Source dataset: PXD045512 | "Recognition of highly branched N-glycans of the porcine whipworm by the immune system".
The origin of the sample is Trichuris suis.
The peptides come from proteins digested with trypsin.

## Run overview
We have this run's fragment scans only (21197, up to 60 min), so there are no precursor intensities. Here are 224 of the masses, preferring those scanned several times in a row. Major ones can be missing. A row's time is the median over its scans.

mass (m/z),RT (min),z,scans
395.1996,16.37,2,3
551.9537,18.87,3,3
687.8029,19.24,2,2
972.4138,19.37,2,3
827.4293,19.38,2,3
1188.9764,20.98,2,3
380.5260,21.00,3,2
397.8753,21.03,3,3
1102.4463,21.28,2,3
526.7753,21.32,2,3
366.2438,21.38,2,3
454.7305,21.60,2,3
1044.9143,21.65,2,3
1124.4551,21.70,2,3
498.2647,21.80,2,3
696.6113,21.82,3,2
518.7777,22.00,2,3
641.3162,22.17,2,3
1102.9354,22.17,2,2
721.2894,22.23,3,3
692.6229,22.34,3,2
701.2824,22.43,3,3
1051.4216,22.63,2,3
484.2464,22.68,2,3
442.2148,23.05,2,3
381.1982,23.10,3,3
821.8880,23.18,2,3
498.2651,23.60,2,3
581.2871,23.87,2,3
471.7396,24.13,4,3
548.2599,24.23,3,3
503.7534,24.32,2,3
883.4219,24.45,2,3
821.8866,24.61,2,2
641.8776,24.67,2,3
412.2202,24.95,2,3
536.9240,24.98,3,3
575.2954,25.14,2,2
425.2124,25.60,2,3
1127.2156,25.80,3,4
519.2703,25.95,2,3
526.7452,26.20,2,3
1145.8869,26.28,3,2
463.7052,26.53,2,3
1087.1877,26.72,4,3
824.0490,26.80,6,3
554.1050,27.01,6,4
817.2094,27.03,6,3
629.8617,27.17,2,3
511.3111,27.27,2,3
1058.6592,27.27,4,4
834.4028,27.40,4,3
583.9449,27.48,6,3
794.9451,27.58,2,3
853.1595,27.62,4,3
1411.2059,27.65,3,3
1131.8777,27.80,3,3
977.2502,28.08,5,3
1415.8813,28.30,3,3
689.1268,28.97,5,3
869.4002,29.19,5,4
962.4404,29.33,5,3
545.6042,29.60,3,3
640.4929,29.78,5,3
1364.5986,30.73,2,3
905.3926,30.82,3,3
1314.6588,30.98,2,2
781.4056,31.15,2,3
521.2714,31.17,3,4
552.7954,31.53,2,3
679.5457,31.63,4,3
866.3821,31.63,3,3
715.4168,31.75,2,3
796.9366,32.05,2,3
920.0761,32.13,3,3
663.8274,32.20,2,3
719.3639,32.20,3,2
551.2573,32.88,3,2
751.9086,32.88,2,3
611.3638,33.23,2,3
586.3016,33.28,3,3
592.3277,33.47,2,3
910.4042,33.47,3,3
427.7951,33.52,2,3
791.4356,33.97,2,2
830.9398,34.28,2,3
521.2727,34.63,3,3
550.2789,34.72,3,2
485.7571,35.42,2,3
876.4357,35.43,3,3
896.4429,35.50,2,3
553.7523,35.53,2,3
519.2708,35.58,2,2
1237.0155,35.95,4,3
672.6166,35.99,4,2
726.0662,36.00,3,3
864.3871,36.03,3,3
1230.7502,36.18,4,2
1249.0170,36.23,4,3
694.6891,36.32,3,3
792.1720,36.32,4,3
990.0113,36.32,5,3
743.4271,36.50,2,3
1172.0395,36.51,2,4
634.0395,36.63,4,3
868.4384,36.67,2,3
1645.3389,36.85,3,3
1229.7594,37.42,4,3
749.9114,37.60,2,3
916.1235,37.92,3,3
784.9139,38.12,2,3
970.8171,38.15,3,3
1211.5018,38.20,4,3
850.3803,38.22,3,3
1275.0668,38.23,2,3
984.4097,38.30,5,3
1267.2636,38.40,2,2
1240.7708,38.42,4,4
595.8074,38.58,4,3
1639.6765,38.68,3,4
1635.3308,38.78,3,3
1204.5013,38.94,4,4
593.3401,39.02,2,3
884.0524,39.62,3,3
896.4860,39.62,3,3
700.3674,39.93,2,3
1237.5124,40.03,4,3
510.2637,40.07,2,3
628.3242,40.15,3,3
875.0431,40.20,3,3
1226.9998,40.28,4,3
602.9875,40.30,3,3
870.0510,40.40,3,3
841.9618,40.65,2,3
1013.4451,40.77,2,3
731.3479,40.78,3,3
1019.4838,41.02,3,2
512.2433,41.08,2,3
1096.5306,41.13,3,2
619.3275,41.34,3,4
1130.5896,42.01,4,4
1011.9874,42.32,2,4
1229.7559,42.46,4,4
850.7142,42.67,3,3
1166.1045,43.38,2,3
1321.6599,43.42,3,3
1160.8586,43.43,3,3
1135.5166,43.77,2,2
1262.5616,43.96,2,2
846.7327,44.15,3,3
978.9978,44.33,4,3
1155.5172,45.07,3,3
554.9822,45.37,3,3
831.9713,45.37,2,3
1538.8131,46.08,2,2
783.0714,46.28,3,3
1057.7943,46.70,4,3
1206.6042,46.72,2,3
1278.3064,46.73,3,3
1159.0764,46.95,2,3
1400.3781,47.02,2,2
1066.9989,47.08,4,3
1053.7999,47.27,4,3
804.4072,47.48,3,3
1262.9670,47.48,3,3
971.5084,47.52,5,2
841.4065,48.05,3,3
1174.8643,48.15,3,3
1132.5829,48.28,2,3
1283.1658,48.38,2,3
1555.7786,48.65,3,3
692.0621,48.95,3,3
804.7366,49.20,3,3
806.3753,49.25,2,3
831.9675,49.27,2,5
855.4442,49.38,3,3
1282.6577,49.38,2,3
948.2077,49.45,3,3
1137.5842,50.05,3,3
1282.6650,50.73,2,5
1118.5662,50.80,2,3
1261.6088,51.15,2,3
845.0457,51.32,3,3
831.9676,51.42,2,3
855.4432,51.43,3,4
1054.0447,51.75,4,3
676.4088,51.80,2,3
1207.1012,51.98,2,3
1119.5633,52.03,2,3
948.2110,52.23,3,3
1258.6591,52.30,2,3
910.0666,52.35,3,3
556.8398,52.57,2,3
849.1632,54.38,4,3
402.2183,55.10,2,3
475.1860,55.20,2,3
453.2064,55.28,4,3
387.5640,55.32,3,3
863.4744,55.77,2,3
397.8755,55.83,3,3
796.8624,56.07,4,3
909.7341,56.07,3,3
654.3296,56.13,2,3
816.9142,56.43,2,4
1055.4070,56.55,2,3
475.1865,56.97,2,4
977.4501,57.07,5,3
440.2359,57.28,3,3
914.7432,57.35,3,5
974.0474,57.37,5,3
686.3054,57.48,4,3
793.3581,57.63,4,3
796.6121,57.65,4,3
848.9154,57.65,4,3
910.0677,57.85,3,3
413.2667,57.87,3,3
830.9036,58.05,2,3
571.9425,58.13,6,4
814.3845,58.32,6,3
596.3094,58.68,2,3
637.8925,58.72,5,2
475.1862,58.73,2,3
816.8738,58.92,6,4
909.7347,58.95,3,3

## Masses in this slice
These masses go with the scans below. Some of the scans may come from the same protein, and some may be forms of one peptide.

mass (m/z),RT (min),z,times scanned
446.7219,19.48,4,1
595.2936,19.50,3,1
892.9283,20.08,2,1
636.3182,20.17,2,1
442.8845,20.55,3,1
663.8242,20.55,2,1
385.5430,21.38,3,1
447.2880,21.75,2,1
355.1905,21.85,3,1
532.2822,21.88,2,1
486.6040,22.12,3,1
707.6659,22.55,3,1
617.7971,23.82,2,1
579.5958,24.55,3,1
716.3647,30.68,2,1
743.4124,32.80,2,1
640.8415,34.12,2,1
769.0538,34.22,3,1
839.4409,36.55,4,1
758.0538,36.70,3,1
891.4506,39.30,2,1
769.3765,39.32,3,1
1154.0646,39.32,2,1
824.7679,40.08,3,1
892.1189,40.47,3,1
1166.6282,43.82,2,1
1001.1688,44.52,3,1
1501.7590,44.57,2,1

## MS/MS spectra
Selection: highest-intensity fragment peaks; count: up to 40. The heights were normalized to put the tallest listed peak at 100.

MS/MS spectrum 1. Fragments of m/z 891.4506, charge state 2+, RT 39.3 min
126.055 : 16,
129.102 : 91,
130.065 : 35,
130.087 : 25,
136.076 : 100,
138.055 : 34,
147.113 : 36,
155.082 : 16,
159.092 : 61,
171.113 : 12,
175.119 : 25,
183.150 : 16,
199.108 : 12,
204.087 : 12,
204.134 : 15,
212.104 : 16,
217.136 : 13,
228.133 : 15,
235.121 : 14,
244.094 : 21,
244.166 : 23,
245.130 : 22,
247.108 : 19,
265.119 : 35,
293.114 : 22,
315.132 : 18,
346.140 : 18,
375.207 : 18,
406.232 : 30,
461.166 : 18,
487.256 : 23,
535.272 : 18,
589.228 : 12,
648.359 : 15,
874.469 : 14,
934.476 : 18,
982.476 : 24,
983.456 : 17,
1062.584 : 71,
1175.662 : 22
Assignment: EYADQLGIPFLETSAK, 0.90
Assigned peaks: 129.10 -> y1-H2O, 130.09 -> y1-NH3, 136.08 -> imm(Y), 147.11 -> y1, 171.11 -> internal LG, 217.14 -> internal PF-CO, 244.09 -> internal DQ, 245.13 -> internal PF, 265.12 -> a2, 293.11 -> b2, 315.13 -> internal ADQ, 346.14 -> b3-H2O, 406.23 -> y4, 461.17 -> b4-H2O, 487.26 -> internal PFLE, 535.27 -> y5, 589.23 -> b5-H2O, 648.36 -> y6, 874.47 -> y8-H2O, 1062.58 -> y10, 1175.66 -> y11

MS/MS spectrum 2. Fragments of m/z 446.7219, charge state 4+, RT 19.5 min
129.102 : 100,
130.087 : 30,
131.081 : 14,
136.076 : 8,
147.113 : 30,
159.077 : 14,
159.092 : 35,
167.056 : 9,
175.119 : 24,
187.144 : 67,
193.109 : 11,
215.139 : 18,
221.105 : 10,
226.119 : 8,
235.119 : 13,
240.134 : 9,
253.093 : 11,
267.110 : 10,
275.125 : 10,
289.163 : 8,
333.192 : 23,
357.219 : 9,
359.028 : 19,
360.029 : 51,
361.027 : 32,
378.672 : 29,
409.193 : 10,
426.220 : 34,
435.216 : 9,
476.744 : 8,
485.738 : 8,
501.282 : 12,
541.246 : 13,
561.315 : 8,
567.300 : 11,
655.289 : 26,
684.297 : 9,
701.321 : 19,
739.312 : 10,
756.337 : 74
Assignment: GTGNKNEITITNDHNR, 0.99
Assigned peaks: 131.08 -> a2, 159.08 -> b2, 175.12 -> y1, 221.11 -> b5-NH3^2, 289.16 -> y2, 378.67 -> y6^2, 409.19 -> y3-NH3, 426.22 -> y3, 435.22 -> y7^2, 485.74 -> y8^2, 541.25 -> y4, 655.29 -> y5, 684.30 -> b7-NH3, 701.32 -> b7, 739.31 -> y6-NH3, 756.34 -> y6

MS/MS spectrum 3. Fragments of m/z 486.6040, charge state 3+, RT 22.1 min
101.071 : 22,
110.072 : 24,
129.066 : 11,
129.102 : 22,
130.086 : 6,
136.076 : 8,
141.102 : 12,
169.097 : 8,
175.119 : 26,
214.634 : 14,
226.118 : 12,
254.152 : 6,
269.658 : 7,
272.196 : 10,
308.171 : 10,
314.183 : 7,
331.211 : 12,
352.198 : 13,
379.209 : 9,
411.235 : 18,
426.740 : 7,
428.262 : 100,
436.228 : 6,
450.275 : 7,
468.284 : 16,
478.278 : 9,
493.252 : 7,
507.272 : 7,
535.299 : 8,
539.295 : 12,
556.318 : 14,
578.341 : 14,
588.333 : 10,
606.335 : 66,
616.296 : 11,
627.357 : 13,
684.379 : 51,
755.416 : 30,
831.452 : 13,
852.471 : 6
Assignment: LGHAVGAPAGAQPGVR, 0.99
Assigned peaks: 101.07 -> imm(Q), 110.07 -> imm(H), 129.07 -> internal GA, 141.10 -> internal AP-CO, 169.10 -> internal AP, 175.12 -> y1, 214.63 -> y4^2, 226.12 -> internal QP, 254.15 -> internal PGV, 308.17 -> b3, 314.18 -> y6^2, 331.21 -> y3, 352.20 -> b8^2, 379.21 -> b4, 411.24 -> y4-NH3, 426.74 -> y9^2, 428.26 -> y4, 478.28 -> b5, 535.30 -> b6, 539.30 -> y5-NH3, 556.32 -> y5, 578.34 -> a7, 606.34 -> b7, 627.36 -> y6, 684.38 -> y7, 755.42 -> y8, 831.45 -> b10, 852.47 -> y9

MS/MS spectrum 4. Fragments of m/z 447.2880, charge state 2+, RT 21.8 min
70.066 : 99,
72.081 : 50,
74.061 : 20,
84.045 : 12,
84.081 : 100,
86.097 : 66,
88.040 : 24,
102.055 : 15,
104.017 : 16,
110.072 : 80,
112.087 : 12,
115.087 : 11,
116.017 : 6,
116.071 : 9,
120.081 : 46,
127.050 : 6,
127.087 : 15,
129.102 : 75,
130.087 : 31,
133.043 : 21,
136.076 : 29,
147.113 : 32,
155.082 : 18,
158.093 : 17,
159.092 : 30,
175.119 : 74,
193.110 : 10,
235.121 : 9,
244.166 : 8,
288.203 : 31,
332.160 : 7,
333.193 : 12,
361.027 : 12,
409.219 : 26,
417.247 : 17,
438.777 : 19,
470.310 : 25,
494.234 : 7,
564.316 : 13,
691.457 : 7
Assignment: GPLRPVVR, 0.35
Assigned peaks: 70.07 -> imm(P), 72.08 -> imm(V), 86.10 -> imm(L/I), 112.09 -> imm(R-NH3), 127.09 -> a2, 155.08 -> b2, 158.09 -> y1-NH3, 175.12 -> y1, 438.78 -> prec-NH3^2, 470.31 -> y4

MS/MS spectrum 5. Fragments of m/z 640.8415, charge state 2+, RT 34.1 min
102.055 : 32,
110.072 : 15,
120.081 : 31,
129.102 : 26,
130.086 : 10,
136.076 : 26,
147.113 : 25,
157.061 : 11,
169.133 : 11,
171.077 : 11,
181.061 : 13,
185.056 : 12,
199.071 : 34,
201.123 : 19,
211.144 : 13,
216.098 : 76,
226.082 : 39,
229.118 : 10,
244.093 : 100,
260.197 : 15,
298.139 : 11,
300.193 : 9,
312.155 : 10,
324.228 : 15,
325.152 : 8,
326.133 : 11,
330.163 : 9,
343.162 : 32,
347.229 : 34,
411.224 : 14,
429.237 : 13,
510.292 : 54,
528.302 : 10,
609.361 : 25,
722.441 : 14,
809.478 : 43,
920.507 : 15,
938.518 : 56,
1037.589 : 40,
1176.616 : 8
Assignment: NEVESLVYSLK, 0.99
Assigned peaks: 102.06 -> imm(E), 129.10 -> y1-H2O, 130.09 -> y1-NH3, 136.08 -> imm(Y), 147.11 -> y1, 201.12 -> internal SL, 216.10 -> a2, 226.08 -> b2-H2O, 229.12 -> internal EV, 244.09 -> b2, 260.20 -> y2, 300.19 -> internal SLV, 325.15 -> b3-H2O, 326.13 -> b3-NH3, 343.16 -> b3, 347.23 -> y3, 429.24 -> internal VESL, 510.29 -> y4, 609.36 -> y5, 722.44 -> y6, 809.48 -> y7, 920.51 -> y8-H2O, 938.52 -> y8, 1037.59 -> y9

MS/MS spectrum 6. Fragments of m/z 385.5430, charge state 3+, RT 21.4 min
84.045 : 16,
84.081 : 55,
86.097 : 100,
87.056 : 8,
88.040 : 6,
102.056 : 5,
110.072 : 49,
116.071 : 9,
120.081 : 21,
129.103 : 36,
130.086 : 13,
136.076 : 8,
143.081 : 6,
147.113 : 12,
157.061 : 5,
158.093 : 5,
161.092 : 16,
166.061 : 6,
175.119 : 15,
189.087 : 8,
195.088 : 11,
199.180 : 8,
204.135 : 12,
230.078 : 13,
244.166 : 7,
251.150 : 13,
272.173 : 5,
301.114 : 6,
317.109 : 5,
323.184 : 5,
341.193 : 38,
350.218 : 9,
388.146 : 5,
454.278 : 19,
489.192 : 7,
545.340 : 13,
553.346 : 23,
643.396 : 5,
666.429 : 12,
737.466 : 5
Assignment: TSDNALVIHGK, 0.99
Assigned peaks: 84.08 -> imm(K-NH3), 86.10 -> imm(L/I), 87.06 -> imm(N), 88.04 -> imm(D), 110.07 -> imm(H), 129.10 -> y1-H2O, 130.09 -> y1-NH3, 147.11 -> y1, 161.09 -> a2, 189.09 -> b2, 195.09 -> internal HG, 204.14 -> y2, 230.08 -> internal DN, 251.15 -> internal IH, 301.11 -> internal DNA, 317.11 -> internal SDN, 323.18 -> y3-H2O, 341.19 -> y3, 350.22 -> internal VIH, 388.15 -> internal SDNA, 454.28 -> y4, 489.19 -> b5, 553.35 -> y5, 666.43 -> y6, 737.47 -> y7

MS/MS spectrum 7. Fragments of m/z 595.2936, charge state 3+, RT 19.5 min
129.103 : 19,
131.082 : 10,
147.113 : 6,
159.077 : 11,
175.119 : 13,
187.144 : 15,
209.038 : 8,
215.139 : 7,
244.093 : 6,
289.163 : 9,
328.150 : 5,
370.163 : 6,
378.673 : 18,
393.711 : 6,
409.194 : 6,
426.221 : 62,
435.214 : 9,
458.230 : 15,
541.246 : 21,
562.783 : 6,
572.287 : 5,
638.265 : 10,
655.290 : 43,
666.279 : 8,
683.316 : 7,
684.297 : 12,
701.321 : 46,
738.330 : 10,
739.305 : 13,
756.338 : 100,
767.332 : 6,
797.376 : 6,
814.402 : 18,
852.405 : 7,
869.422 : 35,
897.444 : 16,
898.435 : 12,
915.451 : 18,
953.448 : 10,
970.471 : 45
Same neutral mass as scan 2, in a different charge state and at about the same time. The peaks in common include that scan's y1, y2, y3, y4, y5, y6, y6^2 and y7^2.
Assignment: GTGNKNEITITNDHNR, 0.99
Assigned peaks: 131.08 -> a2, 159.08 -> b2, 175.12 -> y1, 187.14 -> internal IT-CO, 215.14 -> internal IT, 244.09 -> internal NE, 289.16 -> y2, 328.15 -> y5^2, 370.16 -> y6-NH3^2, 378.67 -> y6^2, 409.19 -> y3-NH3, 426.22 -> y3, 435.21 -> y7^2, 458.23 -> b5, 541.25 -> y4, 572.29 -> b6, 638.27 -> y5-NH3, 655.29 -> y5, 683.32 -> b7-H2O, 684.30 -> b7-NH3, 701.32 -> b7, 738.33 -> y6-H2O, 739.31 -> y6-NH3, 756.34 -> y6, 797.38 -> b8-NH3, 814.40 -> b8, 852.41 -> y7-NH3, 869.42 -> y7, 897.44 -> b9-H2O, 898.44 -> b9-NH3, 915.45 -> b9, 953.45 -> y8-NH3, 970.47 -> y8

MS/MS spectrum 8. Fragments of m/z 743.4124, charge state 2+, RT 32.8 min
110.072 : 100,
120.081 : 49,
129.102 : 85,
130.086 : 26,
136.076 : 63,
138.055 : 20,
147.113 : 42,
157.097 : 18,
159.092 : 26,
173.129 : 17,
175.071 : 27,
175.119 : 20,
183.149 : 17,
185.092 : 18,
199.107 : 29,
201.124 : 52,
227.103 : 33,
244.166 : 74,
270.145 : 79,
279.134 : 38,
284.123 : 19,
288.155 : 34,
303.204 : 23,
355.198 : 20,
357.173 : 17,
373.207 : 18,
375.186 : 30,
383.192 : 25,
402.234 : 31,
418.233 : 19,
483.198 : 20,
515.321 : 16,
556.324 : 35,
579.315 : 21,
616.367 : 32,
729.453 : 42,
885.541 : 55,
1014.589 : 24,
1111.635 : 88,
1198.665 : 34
Assignment: SSISPEGVLTISAPK, 0.99
Assigned peaks: 129.10 -> y1-H2O, 130.09 -> y1-NH3, 147.11 -> y1, 157.10 -> internal GV, 173.13 -> internal SI-CO, 175.07 -> b2, 185.09 -> internal SP, 199.11 -> internal PE-CO, 201.12 -> internal SI, 227.10 -> internal PE, 244.17 -> y2, 270.15 -> b3-H2O, 284.12 -> internal PEG, 288.16 -> b3, 357.17 -> b4-H2O, 373.21 -> internal TISA, 375.19 -> b4, 383.19 -> internal PEGV, 402.23 -> y4, 515.32 -> y5, 556.32 -> y11^2, 616.37 -> y6, 729.45 -> y7, 885.54 -> y9, 1014.59 -> y10, 1111.64 -> y11, 1198.67 -> y12

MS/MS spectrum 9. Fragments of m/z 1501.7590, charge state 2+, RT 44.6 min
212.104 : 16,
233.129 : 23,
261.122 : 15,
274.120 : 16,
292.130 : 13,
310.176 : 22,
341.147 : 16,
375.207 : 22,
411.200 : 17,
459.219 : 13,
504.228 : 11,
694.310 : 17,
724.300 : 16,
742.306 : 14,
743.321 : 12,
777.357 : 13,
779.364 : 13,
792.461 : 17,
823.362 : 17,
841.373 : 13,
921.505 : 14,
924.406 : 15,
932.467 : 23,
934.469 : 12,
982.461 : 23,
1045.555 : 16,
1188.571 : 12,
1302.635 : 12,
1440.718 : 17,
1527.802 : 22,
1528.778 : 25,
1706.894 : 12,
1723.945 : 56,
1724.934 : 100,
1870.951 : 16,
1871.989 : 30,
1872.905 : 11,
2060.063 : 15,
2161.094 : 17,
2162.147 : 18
Assignment: FSGFTSDVTSTFPVSGTFTLEQQLIYK picked at isotope +2, 0.90
Assigned peaks: 274.12 -> b3-H2O, 292.13 -> b3, 310.18 -> y2, 724.30 -> b7-H2O, 742.31 -> b7, 792.46 -> y6, 823.36 -> b8-H2O, 841.37 -> b8, 921.51 -> y7, 924.41 -> b9-H2O, 1527.80 -> y13, 1706.89 -> y15-NH3, 1723.95 -> y15, 1724.93 -> y15 iso1

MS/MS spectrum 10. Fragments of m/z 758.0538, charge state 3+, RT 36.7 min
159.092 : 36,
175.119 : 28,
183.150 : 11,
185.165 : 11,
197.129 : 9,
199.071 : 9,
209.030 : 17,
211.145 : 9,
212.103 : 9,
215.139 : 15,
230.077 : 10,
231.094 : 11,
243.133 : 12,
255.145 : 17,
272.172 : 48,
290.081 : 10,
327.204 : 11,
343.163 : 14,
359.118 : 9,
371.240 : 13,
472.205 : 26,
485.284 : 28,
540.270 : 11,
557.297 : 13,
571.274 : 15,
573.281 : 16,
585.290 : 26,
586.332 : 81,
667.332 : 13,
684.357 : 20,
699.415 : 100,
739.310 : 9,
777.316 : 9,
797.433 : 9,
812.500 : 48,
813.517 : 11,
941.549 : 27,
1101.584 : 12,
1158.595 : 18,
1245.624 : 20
Assignment: IEDNIVITESGC(+57.02)EILTNVPR, 0.99
Assigned peaks: 175.12 -> y1, 197.13 -> internal VP, 215.14 -> a2, 230.08 -> internal DN, 243.13 -> b2, 255.15 -> y2-NH3, 272.17 -> y2, 290.08 -> internal C(+57.02)E, 327.20 -> internal NIV, 343.16 -> internal DNI, 359.12 -> internal EDN, 371.24 -> y3, 472.21 -> b4, 485.28 -> y4, 557.30 -> a5, 585.29 -> b5, 586.33 -> y5, 667.33 -> b6-NH3, 684.36 -> b6, 699.42 -> y6, 812.50 -> y7, 941.55 -> y8, 1101.58 -> y9, 1158.60 -> y10, 1245.62 -> y11

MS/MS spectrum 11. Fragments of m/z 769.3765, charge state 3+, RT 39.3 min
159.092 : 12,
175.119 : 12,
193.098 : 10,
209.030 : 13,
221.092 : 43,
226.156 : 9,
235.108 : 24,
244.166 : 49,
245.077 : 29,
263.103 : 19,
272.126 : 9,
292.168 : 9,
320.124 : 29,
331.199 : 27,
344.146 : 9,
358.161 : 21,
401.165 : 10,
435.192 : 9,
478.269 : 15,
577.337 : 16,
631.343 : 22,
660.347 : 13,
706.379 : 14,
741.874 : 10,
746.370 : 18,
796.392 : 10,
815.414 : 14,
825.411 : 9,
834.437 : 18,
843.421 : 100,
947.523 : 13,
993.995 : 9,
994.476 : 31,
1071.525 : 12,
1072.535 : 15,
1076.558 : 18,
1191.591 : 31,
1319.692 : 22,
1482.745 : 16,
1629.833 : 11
Assignment: YGVDEIFYKDELQEVFSPK, 0.99
Assigned peaks: 193.10 -> a2, 221.09 -> b2, 226.16 -> y2-H2O, 235.11 -> internal FS, 244.17 -> y2, 245.08 -> internal DE, 272.13 -> internal GVD, 292.17 -> a3, 331.20 -> y3, 344.15 -> internal VDE, 358.16 -> internal DEI, 401.17 -> internal GVDE, 435.19 -> b4, 478.27 -> y4, 577.34 -> y5, 660.35 -> y11^2, 706.38 -> y6, 741.87 -> y12^2, 815.41 -> y13^2, 834.44 -> y7, 947.52 -> y8, 994.00 -> y16^2, 1071.53 -> b18-H2O^2, 1076.56 -> y9, 1191.59 -> y10, 1319.69 -> y11, 1482.75 -> y12, 1629.83 -> y13

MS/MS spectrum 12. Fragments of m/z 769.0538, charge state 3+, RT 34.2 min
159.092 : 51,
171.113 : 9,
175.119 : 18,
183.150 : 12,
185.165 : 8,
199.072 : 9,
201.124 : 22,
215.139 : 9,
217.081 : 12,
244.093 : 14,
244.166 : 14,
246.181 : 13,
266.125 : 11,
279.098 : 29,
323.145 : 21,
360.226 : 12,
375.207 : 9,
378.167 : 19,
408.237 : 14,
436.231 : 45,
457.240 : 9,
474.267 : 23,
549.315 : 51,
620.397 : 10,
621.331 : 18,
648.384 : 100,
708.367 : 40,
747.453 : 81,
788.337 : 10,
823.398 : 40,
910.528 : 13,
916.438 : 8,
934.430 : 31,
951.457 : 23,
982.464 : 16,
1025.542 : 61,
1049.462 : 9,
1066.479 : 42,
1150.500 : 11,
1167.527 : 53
Assignment: GAHGIIVVYDITDQDSFNNVK, 0.99
Assigned peaks: 171.11 -> internal GI, 199.07 -> internal TD-H2O, 215.14 -> internal IT, 217.08 -> internal TD, 244.09 -> internal DQ, 246.18 -> y2, 266.13 -> b3, 279.10 -> internal YD, 323.15 -> b4, 360.23 -> y3, 378.17 -> internal VYD, 408.24 -> a5, 436.23 -> b5, 457.24 -> y4-NH3, 474.27 -> y4, 549.32 -> b6, 621.33 -> y5, 648.38 -> b7, 708.37 -> y6, 747.45 -> b8, 823.40 -> y7, 916.44 -> b17^2, 934.43 -> y8-NH3, 951.46 -> y8, 1025.54 -> b10, 1049.46 -> y9-NH3, 1066.48 -> y9, 1150.50 -> y10-NH3, 1167.53 -> y10

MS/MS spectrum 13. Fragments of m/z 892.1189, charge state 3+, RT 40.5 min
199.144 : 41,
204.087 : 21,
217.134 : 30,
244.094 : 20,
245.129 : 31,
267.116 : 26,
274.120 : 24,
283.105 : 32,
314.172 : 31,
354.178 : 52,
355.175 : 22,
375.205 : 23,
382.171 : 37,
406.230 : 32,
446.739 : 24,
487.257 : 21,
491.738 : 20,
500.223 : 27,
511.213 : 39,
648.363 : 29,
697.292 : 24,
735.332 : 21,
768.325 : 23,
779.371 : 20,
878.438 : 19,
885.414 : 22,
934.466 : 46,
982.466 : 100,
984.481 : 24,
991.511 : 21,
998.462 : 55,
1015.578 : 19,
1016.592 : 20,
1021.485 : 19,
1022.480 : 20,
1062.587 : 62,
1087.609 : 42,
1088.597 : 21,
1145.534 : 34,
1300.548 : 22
Assignment: VVDYDTAKEYADQLGIPFLETSAK picked at isotope +1, 0.80 or VVDYDTAKEYADQ(+0.98)LGIPFLETSAK, 0.05
Assigned peaks for the leading candidate: 199.14 -> b2, 314.17 -> b3, 406.23 -> y4, 446.74 -> y8^2, 648.36 -> y6, 1021.49 -> b9, 1022.48 -> b9 iso1, 1062.59 -> y10

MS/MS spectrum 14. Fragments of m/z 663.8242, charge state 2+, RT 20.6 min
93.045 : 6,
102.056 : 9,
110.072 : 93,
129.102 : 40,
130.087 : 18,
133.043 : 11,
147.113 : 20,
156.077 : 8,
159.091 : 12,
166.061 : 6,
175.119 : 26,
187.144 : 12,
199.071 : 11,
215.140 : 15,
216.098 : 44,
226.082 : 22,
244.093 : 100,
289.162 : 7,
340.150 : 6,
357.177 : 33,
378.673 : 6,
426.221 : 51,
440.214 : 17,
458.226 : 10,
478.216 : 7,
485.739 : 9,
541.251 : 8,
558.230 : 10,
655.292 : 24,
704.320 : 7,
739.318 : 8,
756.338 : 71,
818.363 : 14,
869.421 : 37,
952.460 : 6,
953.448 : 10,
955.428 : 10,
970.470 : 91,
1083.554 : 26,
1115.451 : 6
Against scan 2, the neutral mass is about 457.22 Da lighter. Shared peaks include that scan's y1, y2, y3, y4, y5, y6, y6^2 and y8^2. Moved by the same mass: that scan's b7 to 244.09 (b2 here).
Assignment: NEITITNDHNR, 0.99
Assigned peaks: 102.06 -> imm(E), 110.07 -> imm(H), 175.12 -> y1, 187.14 -> internal IT-CO, 215.14 -> internal IT, 216.10 -> a2, 226.08 -> b2-H2O, 244.09 -> b2, 289.16 -> y2, 340.15 -> b3-NH3, 357.18 -> b3, 378.67 -> y6^2, 426.22 -> y3, 440.21 -> b4-H2O, 458.23 -> b4, 485.74 -> y8^2, 541.25 -> y4, 655.29 -> y5, 739.32 -> y6-NH3, 756.34 -> y6, 869.42 -> y7, 952.46 -> y8-H2O, 953.45 -> y8-NH3, 970.47 -> y8, 1083.55 -> y9
Likely also present: VLC(+57.02)HNGDEIDR, charge 2, m/z 664.30; its peaks: 704.32 -> y6, 818.36 -> y7, 955.43 -> y8, 1115.45 -> y9

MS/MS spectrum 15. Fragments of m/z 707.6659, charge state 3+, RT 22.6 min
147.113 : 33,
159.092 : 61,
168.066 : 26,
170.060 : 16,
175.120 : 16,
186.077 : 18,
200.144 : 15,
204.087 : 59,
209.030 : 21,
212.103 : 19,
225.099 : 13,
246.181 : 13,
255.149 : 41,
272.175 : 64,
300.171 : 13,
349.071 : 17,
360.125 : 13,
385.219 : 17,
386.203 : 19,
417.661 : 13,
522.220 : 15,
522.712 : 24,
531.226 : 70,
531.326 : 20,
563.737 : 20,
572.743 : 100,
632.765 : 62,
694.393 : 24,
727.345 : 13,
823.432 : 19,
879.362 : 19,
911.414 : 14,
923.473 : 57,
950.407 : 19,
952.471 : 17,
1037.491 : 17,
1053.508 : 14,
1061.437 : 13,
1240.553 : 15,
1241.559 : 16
Assignment: WLESHQDATTEEYKQQK, 0.90
Assigned peaks: 147.11 -> y1, 159.09 -> imm(W), 272.18 -> a2, 300.17 -> b2, 385.22 -> y3-H2O, 386.20 -> y3-NH3, 531.33 -> y4, 694.39 -> y5, 823.43 -> y6, 879.36 -> b7-NH3, 911.41 -> y15^2, 950.41 -> b8-NH3, 952.47 -> y7

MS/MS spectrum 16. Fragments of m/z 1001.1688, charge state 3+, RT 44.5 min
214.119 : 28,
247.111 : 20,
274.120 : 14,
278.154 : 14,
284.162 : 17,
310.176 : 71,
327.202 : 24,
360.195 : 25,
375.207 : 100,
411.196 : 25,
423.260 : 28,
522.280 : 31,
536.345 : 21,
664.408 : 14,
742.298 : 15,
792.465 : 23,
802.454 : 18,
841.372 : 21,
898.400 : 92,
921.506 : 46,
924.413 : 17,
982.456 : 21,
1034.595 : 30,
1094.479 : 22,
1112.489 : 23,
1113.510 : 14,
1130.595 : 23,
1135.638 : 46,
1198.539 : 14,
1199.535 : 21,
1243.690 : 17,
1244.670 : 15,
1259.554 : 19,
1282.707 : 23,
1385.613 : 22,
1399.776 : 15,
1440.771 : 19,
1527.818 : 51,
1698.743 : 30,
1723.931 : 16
Assignment: FSGFTSDVTSTFPVSGTFTLEQQLIYK picked at isotope +1, 0.99
Assigned peaks: 274.12 -> b3-H2O, 284.16 -> internal PVS, 310.18 -> y2, 423.26 -> y3, 536.35 -> y4, 664.41 -> y5, 742.30 -> b7, 792.47 -> y6, 841.37 -> b8, 921.51 -> y7, 924.41 -> b9-H2O, 1034.60 -> y8, 1112.49 -> b11-H2O, 1135.64 -> y9, 1259.55 -> b12-H2O, 1282.71 -> y10, 1440.77 -> y12, 1527.82 -> y13, 1723.93 -> y15

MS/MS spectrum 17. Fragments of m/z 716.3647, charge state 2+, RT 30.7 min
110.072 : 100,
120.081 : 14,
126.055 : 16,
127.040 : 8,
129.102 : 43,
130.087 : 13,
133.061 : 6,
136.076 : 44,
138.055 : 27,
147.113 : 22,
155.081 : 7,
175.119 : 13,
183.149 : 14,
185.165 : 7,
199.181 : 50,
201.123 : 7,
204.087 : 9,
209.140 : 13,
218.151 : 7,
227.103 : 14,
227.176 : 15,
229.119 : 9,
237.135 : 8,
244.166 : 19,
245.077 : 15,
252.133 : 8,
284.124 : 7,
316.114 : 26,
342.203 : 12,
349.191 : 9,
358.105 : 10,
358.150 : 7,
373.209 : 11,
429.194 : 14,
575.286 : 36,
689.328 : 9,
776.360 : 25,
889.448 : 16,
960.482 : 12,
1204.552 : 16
Assignment: LLDEALSNPEMAK picked at isotope +1, 0.99
Assigned peaks: 129.10 -> y1-H2O, 130.09 -> y1-NH3, 147.11 -> y1, 199.18 -> a2, 201.12 -> y2-NH3, 218.15 -> y2, 227.18 -> b2, 316.11 -> internal DEA, 342.20 -> b3, 349.19 -> y3, 575.29 -> y5, 689.33 -> y6, 776.36 -> y7, 889.45 -> y8, 960.48 -> y9, 1204.55 -> y11

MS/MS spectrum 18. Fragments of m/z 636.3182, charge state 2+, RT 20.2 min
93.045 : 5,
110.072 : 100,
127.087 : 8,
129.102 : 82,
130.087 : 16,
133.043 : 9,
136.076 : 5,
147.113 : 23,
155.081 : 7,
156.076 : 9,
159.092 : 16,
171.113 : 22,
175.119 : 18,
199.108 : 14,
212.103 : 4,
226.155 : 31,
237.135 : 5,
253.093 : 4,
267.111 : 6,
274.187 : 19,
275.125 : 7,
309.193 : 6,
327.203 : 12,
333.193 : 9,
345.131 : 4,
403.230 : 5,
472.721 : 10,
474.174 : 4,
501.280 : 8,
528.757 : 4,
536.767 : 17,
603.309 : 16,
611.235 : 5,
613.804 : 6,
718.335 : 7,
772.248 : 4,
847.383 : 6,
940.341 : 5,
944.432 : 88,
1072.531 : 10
Assignment: TPKPEDAEEVR picked at isotope +1, 0.99
Assigned peaks: 171.11 -> a2, 175.12 -> y1, 199.11 -> b2, 274.19 -> y2, 309.19 -> b3-H2O, 327.20 -> b3, 403.23 -> y3, 472.72 -> y8^2, 536.77 -> y9^2, 603.31 -> y5, 718.34 -> y6, 847.38 -> y7, 944.43 -> y8, 1072.53 -> y9

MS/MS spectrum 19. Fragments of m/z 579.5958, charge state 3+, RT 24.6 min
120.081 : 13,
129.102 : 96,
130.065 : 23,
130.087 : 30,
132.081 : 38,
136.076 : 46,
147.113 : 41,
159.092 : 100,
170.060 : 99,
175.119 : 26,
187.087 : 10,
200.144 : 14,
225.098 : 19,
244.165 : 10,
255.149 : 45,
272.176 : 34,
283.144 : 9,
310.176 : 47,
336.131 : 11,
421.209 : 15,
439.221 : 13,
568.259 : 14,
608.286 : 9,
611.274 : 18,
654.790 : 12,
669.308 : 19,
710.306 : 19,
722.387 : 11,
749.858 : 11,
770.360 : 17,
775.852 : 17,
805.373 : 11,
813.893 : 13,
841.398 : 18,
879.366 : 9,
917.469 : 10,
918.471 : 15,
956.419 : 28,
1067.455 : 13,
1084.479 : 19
Compared with scan 15, the neutral mass is about 384.21 Da lighter. Recurring here: that scan's y1. Moved by the same mass: that scan's y5 to 310.18 (y2 here), y6 to 439.22 (y3 here), y7 to 568.26 (y4 here).
Assignment: WLESHQDATTEEYK, 0.99
Assigned peaks: 129.10 -> y1-H2O, 130.09 -> y1-NH3, 136.08 -> imm(Y), 147.11 -> y1, 159.09 -> imm(W), 225.10 -> internal SH, 272.18 -> a2, 310.18 -> y2, 421.21 -> y3-H2O, 439.22 -> y3, 568.26 -> y4, 611.27 -> y10^2, 654.79 -> y11^2, 669.31 -> y5, 710.31 -> y12-H2O^2, 770.36 -> y6, 775.85 -> y13^2, 841.40 -> y7, 879.37 -> b7-NH3, 956.42 -> y8, 1067.46 -> y9-NH3, 1084.48 -> y9

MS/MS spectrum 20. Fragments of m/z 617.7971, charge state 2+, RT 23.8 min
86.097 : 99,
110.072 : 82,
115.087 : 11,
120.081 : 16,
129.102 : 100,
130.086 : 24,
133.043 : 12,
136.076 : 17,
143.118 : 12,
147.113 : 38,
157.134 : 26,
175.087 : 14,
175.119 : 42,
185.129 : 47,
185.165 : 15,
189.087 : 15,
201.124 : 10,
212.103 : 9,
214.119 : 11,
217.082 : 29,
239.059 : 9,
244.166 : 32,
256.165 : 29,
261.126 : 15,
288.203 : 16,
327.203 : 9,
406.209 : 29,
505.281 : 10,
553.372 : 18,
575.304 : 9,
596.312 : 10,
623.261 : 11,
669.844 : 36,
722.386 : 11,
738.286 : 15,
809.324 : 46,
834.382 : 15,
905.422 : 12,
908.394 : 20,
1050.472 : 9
Assignment: SELASGDLGEEK, 0.90
Assigned peaks: 86.10 -> imm(L/I), 129.10 -> y1-H2O, 130.09 -> y1-NH3, 147.11 -> y1, 189.09 -> a2, 217.08 -> b2, 575.30 -> y5, 834.38 -> y8, 905.42 -> y9

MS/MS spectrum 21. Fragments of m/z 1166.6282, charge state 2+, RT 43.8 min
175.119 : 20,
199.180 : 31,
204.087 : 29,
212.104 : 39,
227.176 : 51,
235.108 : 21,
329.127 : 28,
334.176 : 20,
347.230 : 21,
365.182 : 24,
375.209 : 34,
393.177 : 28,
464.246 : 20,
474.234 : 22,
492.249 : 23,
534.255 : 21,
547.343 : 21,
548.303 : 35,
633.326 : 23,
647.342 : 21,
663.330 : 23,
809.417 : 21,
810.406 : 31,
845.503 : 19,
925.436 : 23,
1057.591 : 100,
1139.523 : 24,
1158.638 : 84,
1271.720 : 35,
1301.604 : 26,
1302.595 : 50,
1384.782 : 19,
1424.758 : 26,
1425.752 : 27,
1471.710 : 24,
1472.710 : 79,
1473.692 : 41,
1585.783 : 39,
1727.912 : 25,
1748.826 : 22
Assignment: GTAYVINNDLITPDNLASLLSK, 0.90
Assigned peaks: 212.10 -> b3-H2O, 334.18 -> internal AYV, 347.23 -> y3, 365.18 -> a4, 393.18 -> b4, 474.23 -> b5-H2O, 492.25 -> b5, 547.34 -> y5, 845.50 -> y8, 1057.59 -> y10, 1158.64 -> y11, 1271.72 -> y12, 1384.78 -> y13, 1727.91 -> y16
Likely also present: ILVADAYLGIYDVDFNSNTVK, charge 2, m/z 1165.61; its peaks: 227.18 -> b2, 548.30 -> y5, 809.42 -> y7, 1301.60 -> y11, 1471.71 -> y13

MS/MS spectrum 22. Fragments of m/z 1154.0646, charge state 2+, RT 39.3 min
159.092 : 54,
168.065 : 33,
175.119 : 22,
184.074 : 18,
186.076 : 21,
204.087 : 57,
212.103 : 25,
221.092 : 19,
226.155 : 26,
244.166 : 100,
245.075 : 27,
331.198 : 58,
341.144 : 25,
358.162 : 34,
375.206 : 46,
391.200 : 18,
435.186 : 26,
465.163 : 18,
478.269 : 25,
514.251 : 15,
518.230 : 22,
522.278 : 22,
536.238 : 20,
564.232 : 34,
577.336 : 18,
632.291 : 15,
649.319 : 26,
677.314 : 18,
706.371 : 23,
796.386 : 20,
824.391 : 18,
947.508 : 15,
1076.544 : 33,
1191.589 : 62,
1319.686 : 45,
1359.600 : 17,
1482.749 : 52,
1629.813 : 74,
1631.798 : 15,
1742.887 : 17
Assignment: YGVDEIFYKDELQEVFSPK picked at isotope +1, 0.99
Assigned peaks: 221.09 -> b2, 226.16 -> y2-H2O, 244.17 -> y2, 245.08 -> internal DE, 331.20 -> y3, 358.16 -> internal DEI, 435.19 -> b4, 478.27 -> y4, 536.24 -> a5, 564.23 -> b5, 577.34 -> y5, 649.32 -> a6, 677.31 -> b6, 706.37 -> y6, 796.39 -> a7, 824.39 -> b7, 947.51 -> y8, 1076.54 -> y9, 1191.59 -> y10, 1319.69 -> y11, 1359.60 -> b11, 1482.75 -> y12, 1629.81 -> y13, 1742.89 -> y14

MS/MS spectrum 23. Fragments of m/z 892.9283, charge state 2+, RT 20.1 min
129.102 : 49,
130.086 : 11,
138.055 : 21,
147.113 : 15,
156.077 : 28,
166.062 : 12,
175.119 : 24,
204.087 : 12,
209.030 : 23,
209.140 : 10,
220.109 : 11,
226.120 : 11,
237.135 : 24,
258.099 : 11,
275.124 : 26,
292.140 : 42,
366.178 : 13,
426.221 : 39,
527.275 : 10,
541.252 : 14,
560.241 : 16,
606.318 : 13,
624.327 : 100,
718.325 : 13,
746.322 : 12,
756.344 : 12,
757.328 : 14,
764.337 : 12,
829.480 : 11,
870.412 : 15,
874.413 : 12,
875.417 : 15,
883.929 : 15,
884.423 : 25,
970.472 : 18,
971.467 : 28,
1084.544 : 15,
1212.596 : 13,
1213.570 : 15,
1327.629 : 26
Compared with scan 7, this peptide measures about 0.98 Da heavier. The peaks in common include that scan's y1, y3 and y4. Shifted by that mass: that scan's y6 to 757.33, y7 to 870.41, y8 to 971.47.
Assignment: GTGNKNEITITN(+0.98)DHNR, 0.98
Assigned peaks: 175.12 -> y1, 426.22 -> y3, 541.25 -> y4, 757.33 -> y6, 870.41 -> y7, 883.93 -> prec-H2O^2, 884.42 -> prec-NH3^2, 971.47 -> y8, 1084.54 -> y9, 1327.63 -> y11

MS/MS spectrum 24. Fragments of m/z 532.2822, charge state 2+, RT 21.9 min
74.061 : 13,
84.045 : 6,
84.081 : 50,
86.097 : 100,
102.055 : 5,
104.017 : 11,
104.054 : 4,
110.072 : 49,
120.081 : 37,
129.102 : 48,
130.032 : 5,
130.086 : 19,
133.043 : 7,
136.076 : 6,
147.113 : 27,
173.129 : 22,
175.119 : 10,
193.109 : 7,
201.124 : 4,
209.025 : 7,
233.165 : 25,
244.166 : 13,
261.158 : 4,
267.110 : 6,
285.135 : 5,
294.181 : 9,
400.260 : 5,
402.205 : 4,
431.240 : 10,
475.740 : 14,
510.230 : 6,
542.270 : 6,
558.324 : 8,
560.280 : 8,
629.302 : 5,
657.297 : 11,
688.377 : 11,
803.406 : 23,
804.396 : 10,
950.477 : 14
Assignment: IFDKEHFK, 0.99
Assigned peaks: 84.05 -> imm(E-H2O), 84.08 -> imm(K-NH3), 86.10 -> imm(L/I), 102.06 -> imm(E), 110.07 -> imm(H), 120.08 -> imm(F), 129.10 -> y1-H2O, 130.09 -> y1-NH3, 147.11 -> y1, 233.17 -> a2, 261.16 -> b2, 267.11 -> internal EH, 285.14 -> internal HF, 294.18 -> y2, 402.21 -> y6^2, 431.24 -> y3, 475.74 -> y7^2, 510.23 -> internal DKEH, 542.27 -> y4-H2O, 560.28 -> y4, 688.38 -> y5, 803.41 -> y6, 950.48 -> y7

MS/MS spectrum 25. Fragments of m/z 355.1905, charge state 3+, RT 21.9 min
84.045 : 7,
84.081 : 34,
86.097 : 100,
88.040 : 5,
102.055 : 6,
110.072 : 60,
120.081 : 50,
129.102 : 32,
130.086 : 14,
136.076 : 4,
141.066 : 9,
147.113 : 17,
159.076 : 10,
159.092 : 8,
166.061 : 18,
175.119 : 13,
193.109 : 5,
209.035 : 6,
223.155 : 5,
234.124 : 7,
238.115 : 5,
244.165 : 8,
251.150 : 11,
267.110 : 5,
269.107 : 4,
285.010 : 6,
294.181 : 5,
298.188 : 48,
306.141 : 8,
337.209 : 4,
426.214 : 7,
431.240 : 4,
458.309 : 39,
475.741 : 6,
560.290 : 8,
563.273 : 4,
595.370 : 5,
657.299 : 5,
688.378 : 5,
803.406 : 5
Same neutral mass as scan 24, in a different charge state and at about the same time. Shared peaks include scan 24's y1, y2, y3, y5, y6 and y7^2.
Assignment: IFDKEHFK, 0.99
Assigned peaks: 84.05 -> imm(E-H2O), 84.08 -> imm(K-NH3), 86.10 -> imm(L/I), 88.04 -> imm(D), 102.06 -> imm(E), 110.07 -> imm(H), 120.08 -> imm(F), 129.10 -> y1-H2O, 130.09 -> y1-NH3, 147.11 -> y1, 267.11 -> internal EH, 294.18 -> y2, 431.24 -> y3, 475.74 -> y7^2, 688.38 -> y5, 803.41 -> y6

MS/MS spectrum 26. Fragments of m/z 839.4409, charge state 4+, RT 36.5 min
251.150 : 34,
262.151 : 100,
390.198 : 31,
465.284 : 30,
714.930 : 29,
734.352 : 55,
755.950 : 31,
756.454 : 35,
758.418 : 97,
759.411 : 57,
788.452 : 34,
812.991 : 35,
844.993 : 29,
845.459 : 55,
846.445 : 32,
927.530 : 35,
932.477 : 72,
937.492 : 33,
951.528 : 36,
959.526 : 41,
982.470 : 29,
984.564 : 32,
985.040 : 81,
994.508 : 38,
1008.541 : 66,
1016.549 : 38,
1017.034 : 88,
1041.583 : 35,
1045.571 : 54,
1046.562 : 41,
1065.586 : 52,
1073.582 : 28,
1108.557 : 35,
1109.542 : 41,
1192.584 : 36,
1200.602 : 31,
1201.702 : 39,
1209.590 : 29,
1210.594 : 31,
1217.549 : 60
Assignment: unidentified

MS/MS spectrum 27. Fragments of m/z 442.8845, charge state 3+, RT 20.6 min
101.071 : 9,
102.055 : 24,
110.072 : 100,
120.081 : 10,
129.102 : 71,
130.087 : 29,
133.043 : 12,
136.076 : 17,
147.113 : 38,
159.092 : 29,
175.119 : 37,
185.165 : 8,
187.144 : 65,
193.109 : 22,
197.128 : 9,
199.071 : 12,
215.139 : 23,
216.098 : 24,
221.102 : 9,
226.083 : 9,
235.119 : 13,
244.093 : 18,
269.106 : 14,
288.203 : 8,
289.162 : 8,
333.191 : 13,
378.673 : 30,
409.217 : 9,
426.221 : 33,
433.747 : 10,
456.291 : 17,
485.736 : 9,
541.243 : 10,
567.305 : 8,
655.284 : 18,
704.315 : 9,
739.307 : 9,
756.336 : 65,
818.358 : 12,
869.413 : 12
Same neutral mass as scan 14, at another charge and at about the same time. Recurring here: scan 14's y2, y3, y4, y5, y6, y6^2, y7 and y8^2.
Assignment: NEITITNDHNR, 0.99
Assigned peaks: 102.06 -> imm(E), 110.07 -> imm(H), 175.12 -> y1, 187.14 -> internal IT-CO, 197.13 -> internal IT-H2O, 215.14 -> internal IT, 216.10 -> a2, 226.08 -> b2-H2O, 244.09 -> b2, 289.16 -> y2, 378.67 -> y6^2, 426.22 -> y3, 485.74 -> y8^2, 541.24 -> y4, 655.28 -> y5, 739.31 -> y6-NH3, 756.34 -> y6, 869.41 -> y7

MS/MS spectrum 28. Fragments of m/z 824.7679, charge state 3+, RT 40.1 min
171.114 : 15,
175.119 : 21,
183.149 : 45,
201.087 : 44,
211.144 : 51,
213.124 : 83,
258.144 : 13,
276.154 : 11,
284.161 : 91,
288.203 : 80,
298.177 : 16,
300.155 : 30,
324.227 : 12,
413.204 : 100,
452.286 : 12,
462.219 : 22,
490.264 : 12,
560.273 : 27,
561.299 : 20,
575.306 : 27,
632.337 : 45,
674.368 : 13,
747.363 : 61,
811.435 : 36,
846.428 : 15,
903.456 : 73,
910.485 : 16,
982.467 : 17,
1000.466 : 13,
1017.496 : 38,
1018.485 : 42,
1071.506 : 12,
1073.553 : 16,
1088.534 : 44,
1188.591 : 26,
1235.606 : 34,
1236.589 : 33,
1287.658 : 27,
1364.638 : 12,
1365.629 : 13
Assignment: LSPLIQMSASGVVDYVHVIGEEK picked at isotope +1, 0.90
Assigned peaks: 258.14 -> y2-H2O, 276.15 -> y2, 298.18 -> b3, 462.22 -> y4, 575.31 -> y5, 674.37 -> y6, 811.44 -> y7, 910.49 -> y8, 1073.55 -> y9, 1188.59 -> y10, 1287.66 -> y11

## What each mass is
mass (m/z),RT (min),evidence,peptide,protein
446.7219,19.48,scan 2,GTGNKNEITITNDHNR,Uncharacterized protein (A0A085N5I2)
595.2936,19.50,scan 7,GTGNKNEITITNDHNR,Uncharacterized protein (A0A085N5I2)
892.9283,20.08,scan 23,GTGNKNEITITN(+0.98)DHNR,Uncharacterized protein (A0A085N5I2)
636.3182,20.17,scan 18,TPKPEDAEEVR picked at isotope +1,Xaa-Pro dipeptidase (A0A085MN52)
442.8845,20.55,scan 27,NEITITNDHNR,Uncharacterized protein (A0A085N5I2)
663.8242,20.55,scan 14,NEITITNDHNR,Uncharacterized protein (A0A085N5I2)
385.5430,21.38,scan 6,TSDNALVIHGK,SHSP domain-containing protein (A0A085MZM0)
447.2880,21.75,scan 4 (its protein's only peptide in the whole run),GPLRPVVR (only a guess),"60S ribosomal protein L13 (A0A085LV20), if the peptide is right (rests on one peptide)"
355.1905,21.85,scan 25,IFDKEHFK,Xaa-Pro dipeptidase (A0A085MN52)
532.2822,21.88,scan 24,IFDKEHFK,Xaa-Pro dipeptidase (A0A085MN52)
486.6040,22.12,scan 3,LGHAVGAPAGAQPGVR,Ras family protein (A0A085N783)
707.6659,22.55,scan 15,WLESHQDATTEEYKQQK,Uncharacterized protein (A0A085N5I2)
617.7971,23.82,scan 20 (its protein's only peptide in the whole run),SELASGDLGEEK,Hsp90 chaperone protein kinase-targeting subunit (A0A085NV09) (rests on one peptide)
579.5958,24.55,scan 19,WLESHQDATTEEYK,Uncharacterized protein (A0A085N5I2)
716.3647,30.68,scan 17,LLDEALSNPEMAK picked at isotope +1,Xaa-Pro dipeptidase (A0A085MN52)
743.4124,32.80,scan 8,SSISPEGVLTISAPK,SHSP domain-containing protein (A0A085MZM0)
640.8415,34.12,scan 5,NEVESLVYSLK,Uncharacterized protein (A0A085N5I2)
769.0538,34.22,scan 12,GAHGIIVVYDITDQDSFNNVK,Ras family protein (A0A085N783)
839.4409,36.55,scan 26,unlabelled,-
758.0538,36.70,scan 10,IEDNIVITESGC(+57.02)EILTNVPR,Xaa-Pro dipeptidase (A0A085MN52)
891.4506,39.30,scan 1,EYADQLGIPFLETSAK,Ras family protein (A0A085N783)
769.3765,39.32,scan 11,YGVDEIFYKDELQEVFSPK,Xaa-Pro dipeptidase (A0A085MN52)
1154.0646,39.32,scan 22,YGVDEIFYKDELQEVFSPK picked at isotope +1,Xaa-Pro dipeptidase (A0A085MN52)
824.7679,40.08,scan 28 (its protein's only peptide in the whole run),LSPLIQMSASGVVDYVHVIGEEK picked at isotope +1,SCP domain-containing protein (A0A085MB11) (rests on one peptide)
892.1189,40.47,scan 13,VVDYDTAKEYADQLGIPFLETSAK picked at isotope +1 (uncertain),Ras family protein (A0A085N783)
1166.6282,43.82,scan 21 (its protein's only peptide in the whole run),GTAYVINNDLITPDNLASLLSK,SCP domain-containing protein (A0A085MB11) (rests on one peptide)
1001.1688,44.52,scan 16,FSGFTSDVTSTFPVSGTFTLEQQLIYK picked at isotope +1,Xaa-Pro dipeptidase (A0A085MN52)
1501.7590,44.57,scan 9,FSGFTSDVTSTFPVSGTFTLEQQLIYK picked at isotope +2,Xaa-Pro dipeptidase (A0A085MN52)

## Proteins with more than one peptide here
- Scans 1, 3, 12 and 13: 4 peptides of Ras family protein (M514_22489, A0A085N783). These scans cover residues 108-128, 158-181 and 201-216 of its 230 residues.
- Scans 2, 5, 7, 14, 15, 19, 23 and 27: 5 peptides of Uncharacterized protein (M514_09088, A0A085N5I2). These scans cover residues 1000-1015, 1046-1056 and 1087-1103 of its 1139 residues.
- Scans 6 and 8: 2 peptides of SHSP domain-containing protein (M513_03776, A0A085MZM0). These scans cover residues 84-94 and 126-140 of its 158 residues.
- Scans 9, 10, 11, 16, 17, 18, 22, 24 and 25: 6 peptides of Xaa-Pro dipeptidase (M513_00341, A0A085MN52). These scans cover residues 371-381, 561-568, 571-589, 710-736, 870-882 and 900-919 of its 938 residues.
- Scans 21 and 28: 2 peptides of SCP domain-containing protein (M513_04750, A0A085MB11). These scans cover residues 94-115 and 275-297 of its 371 residues.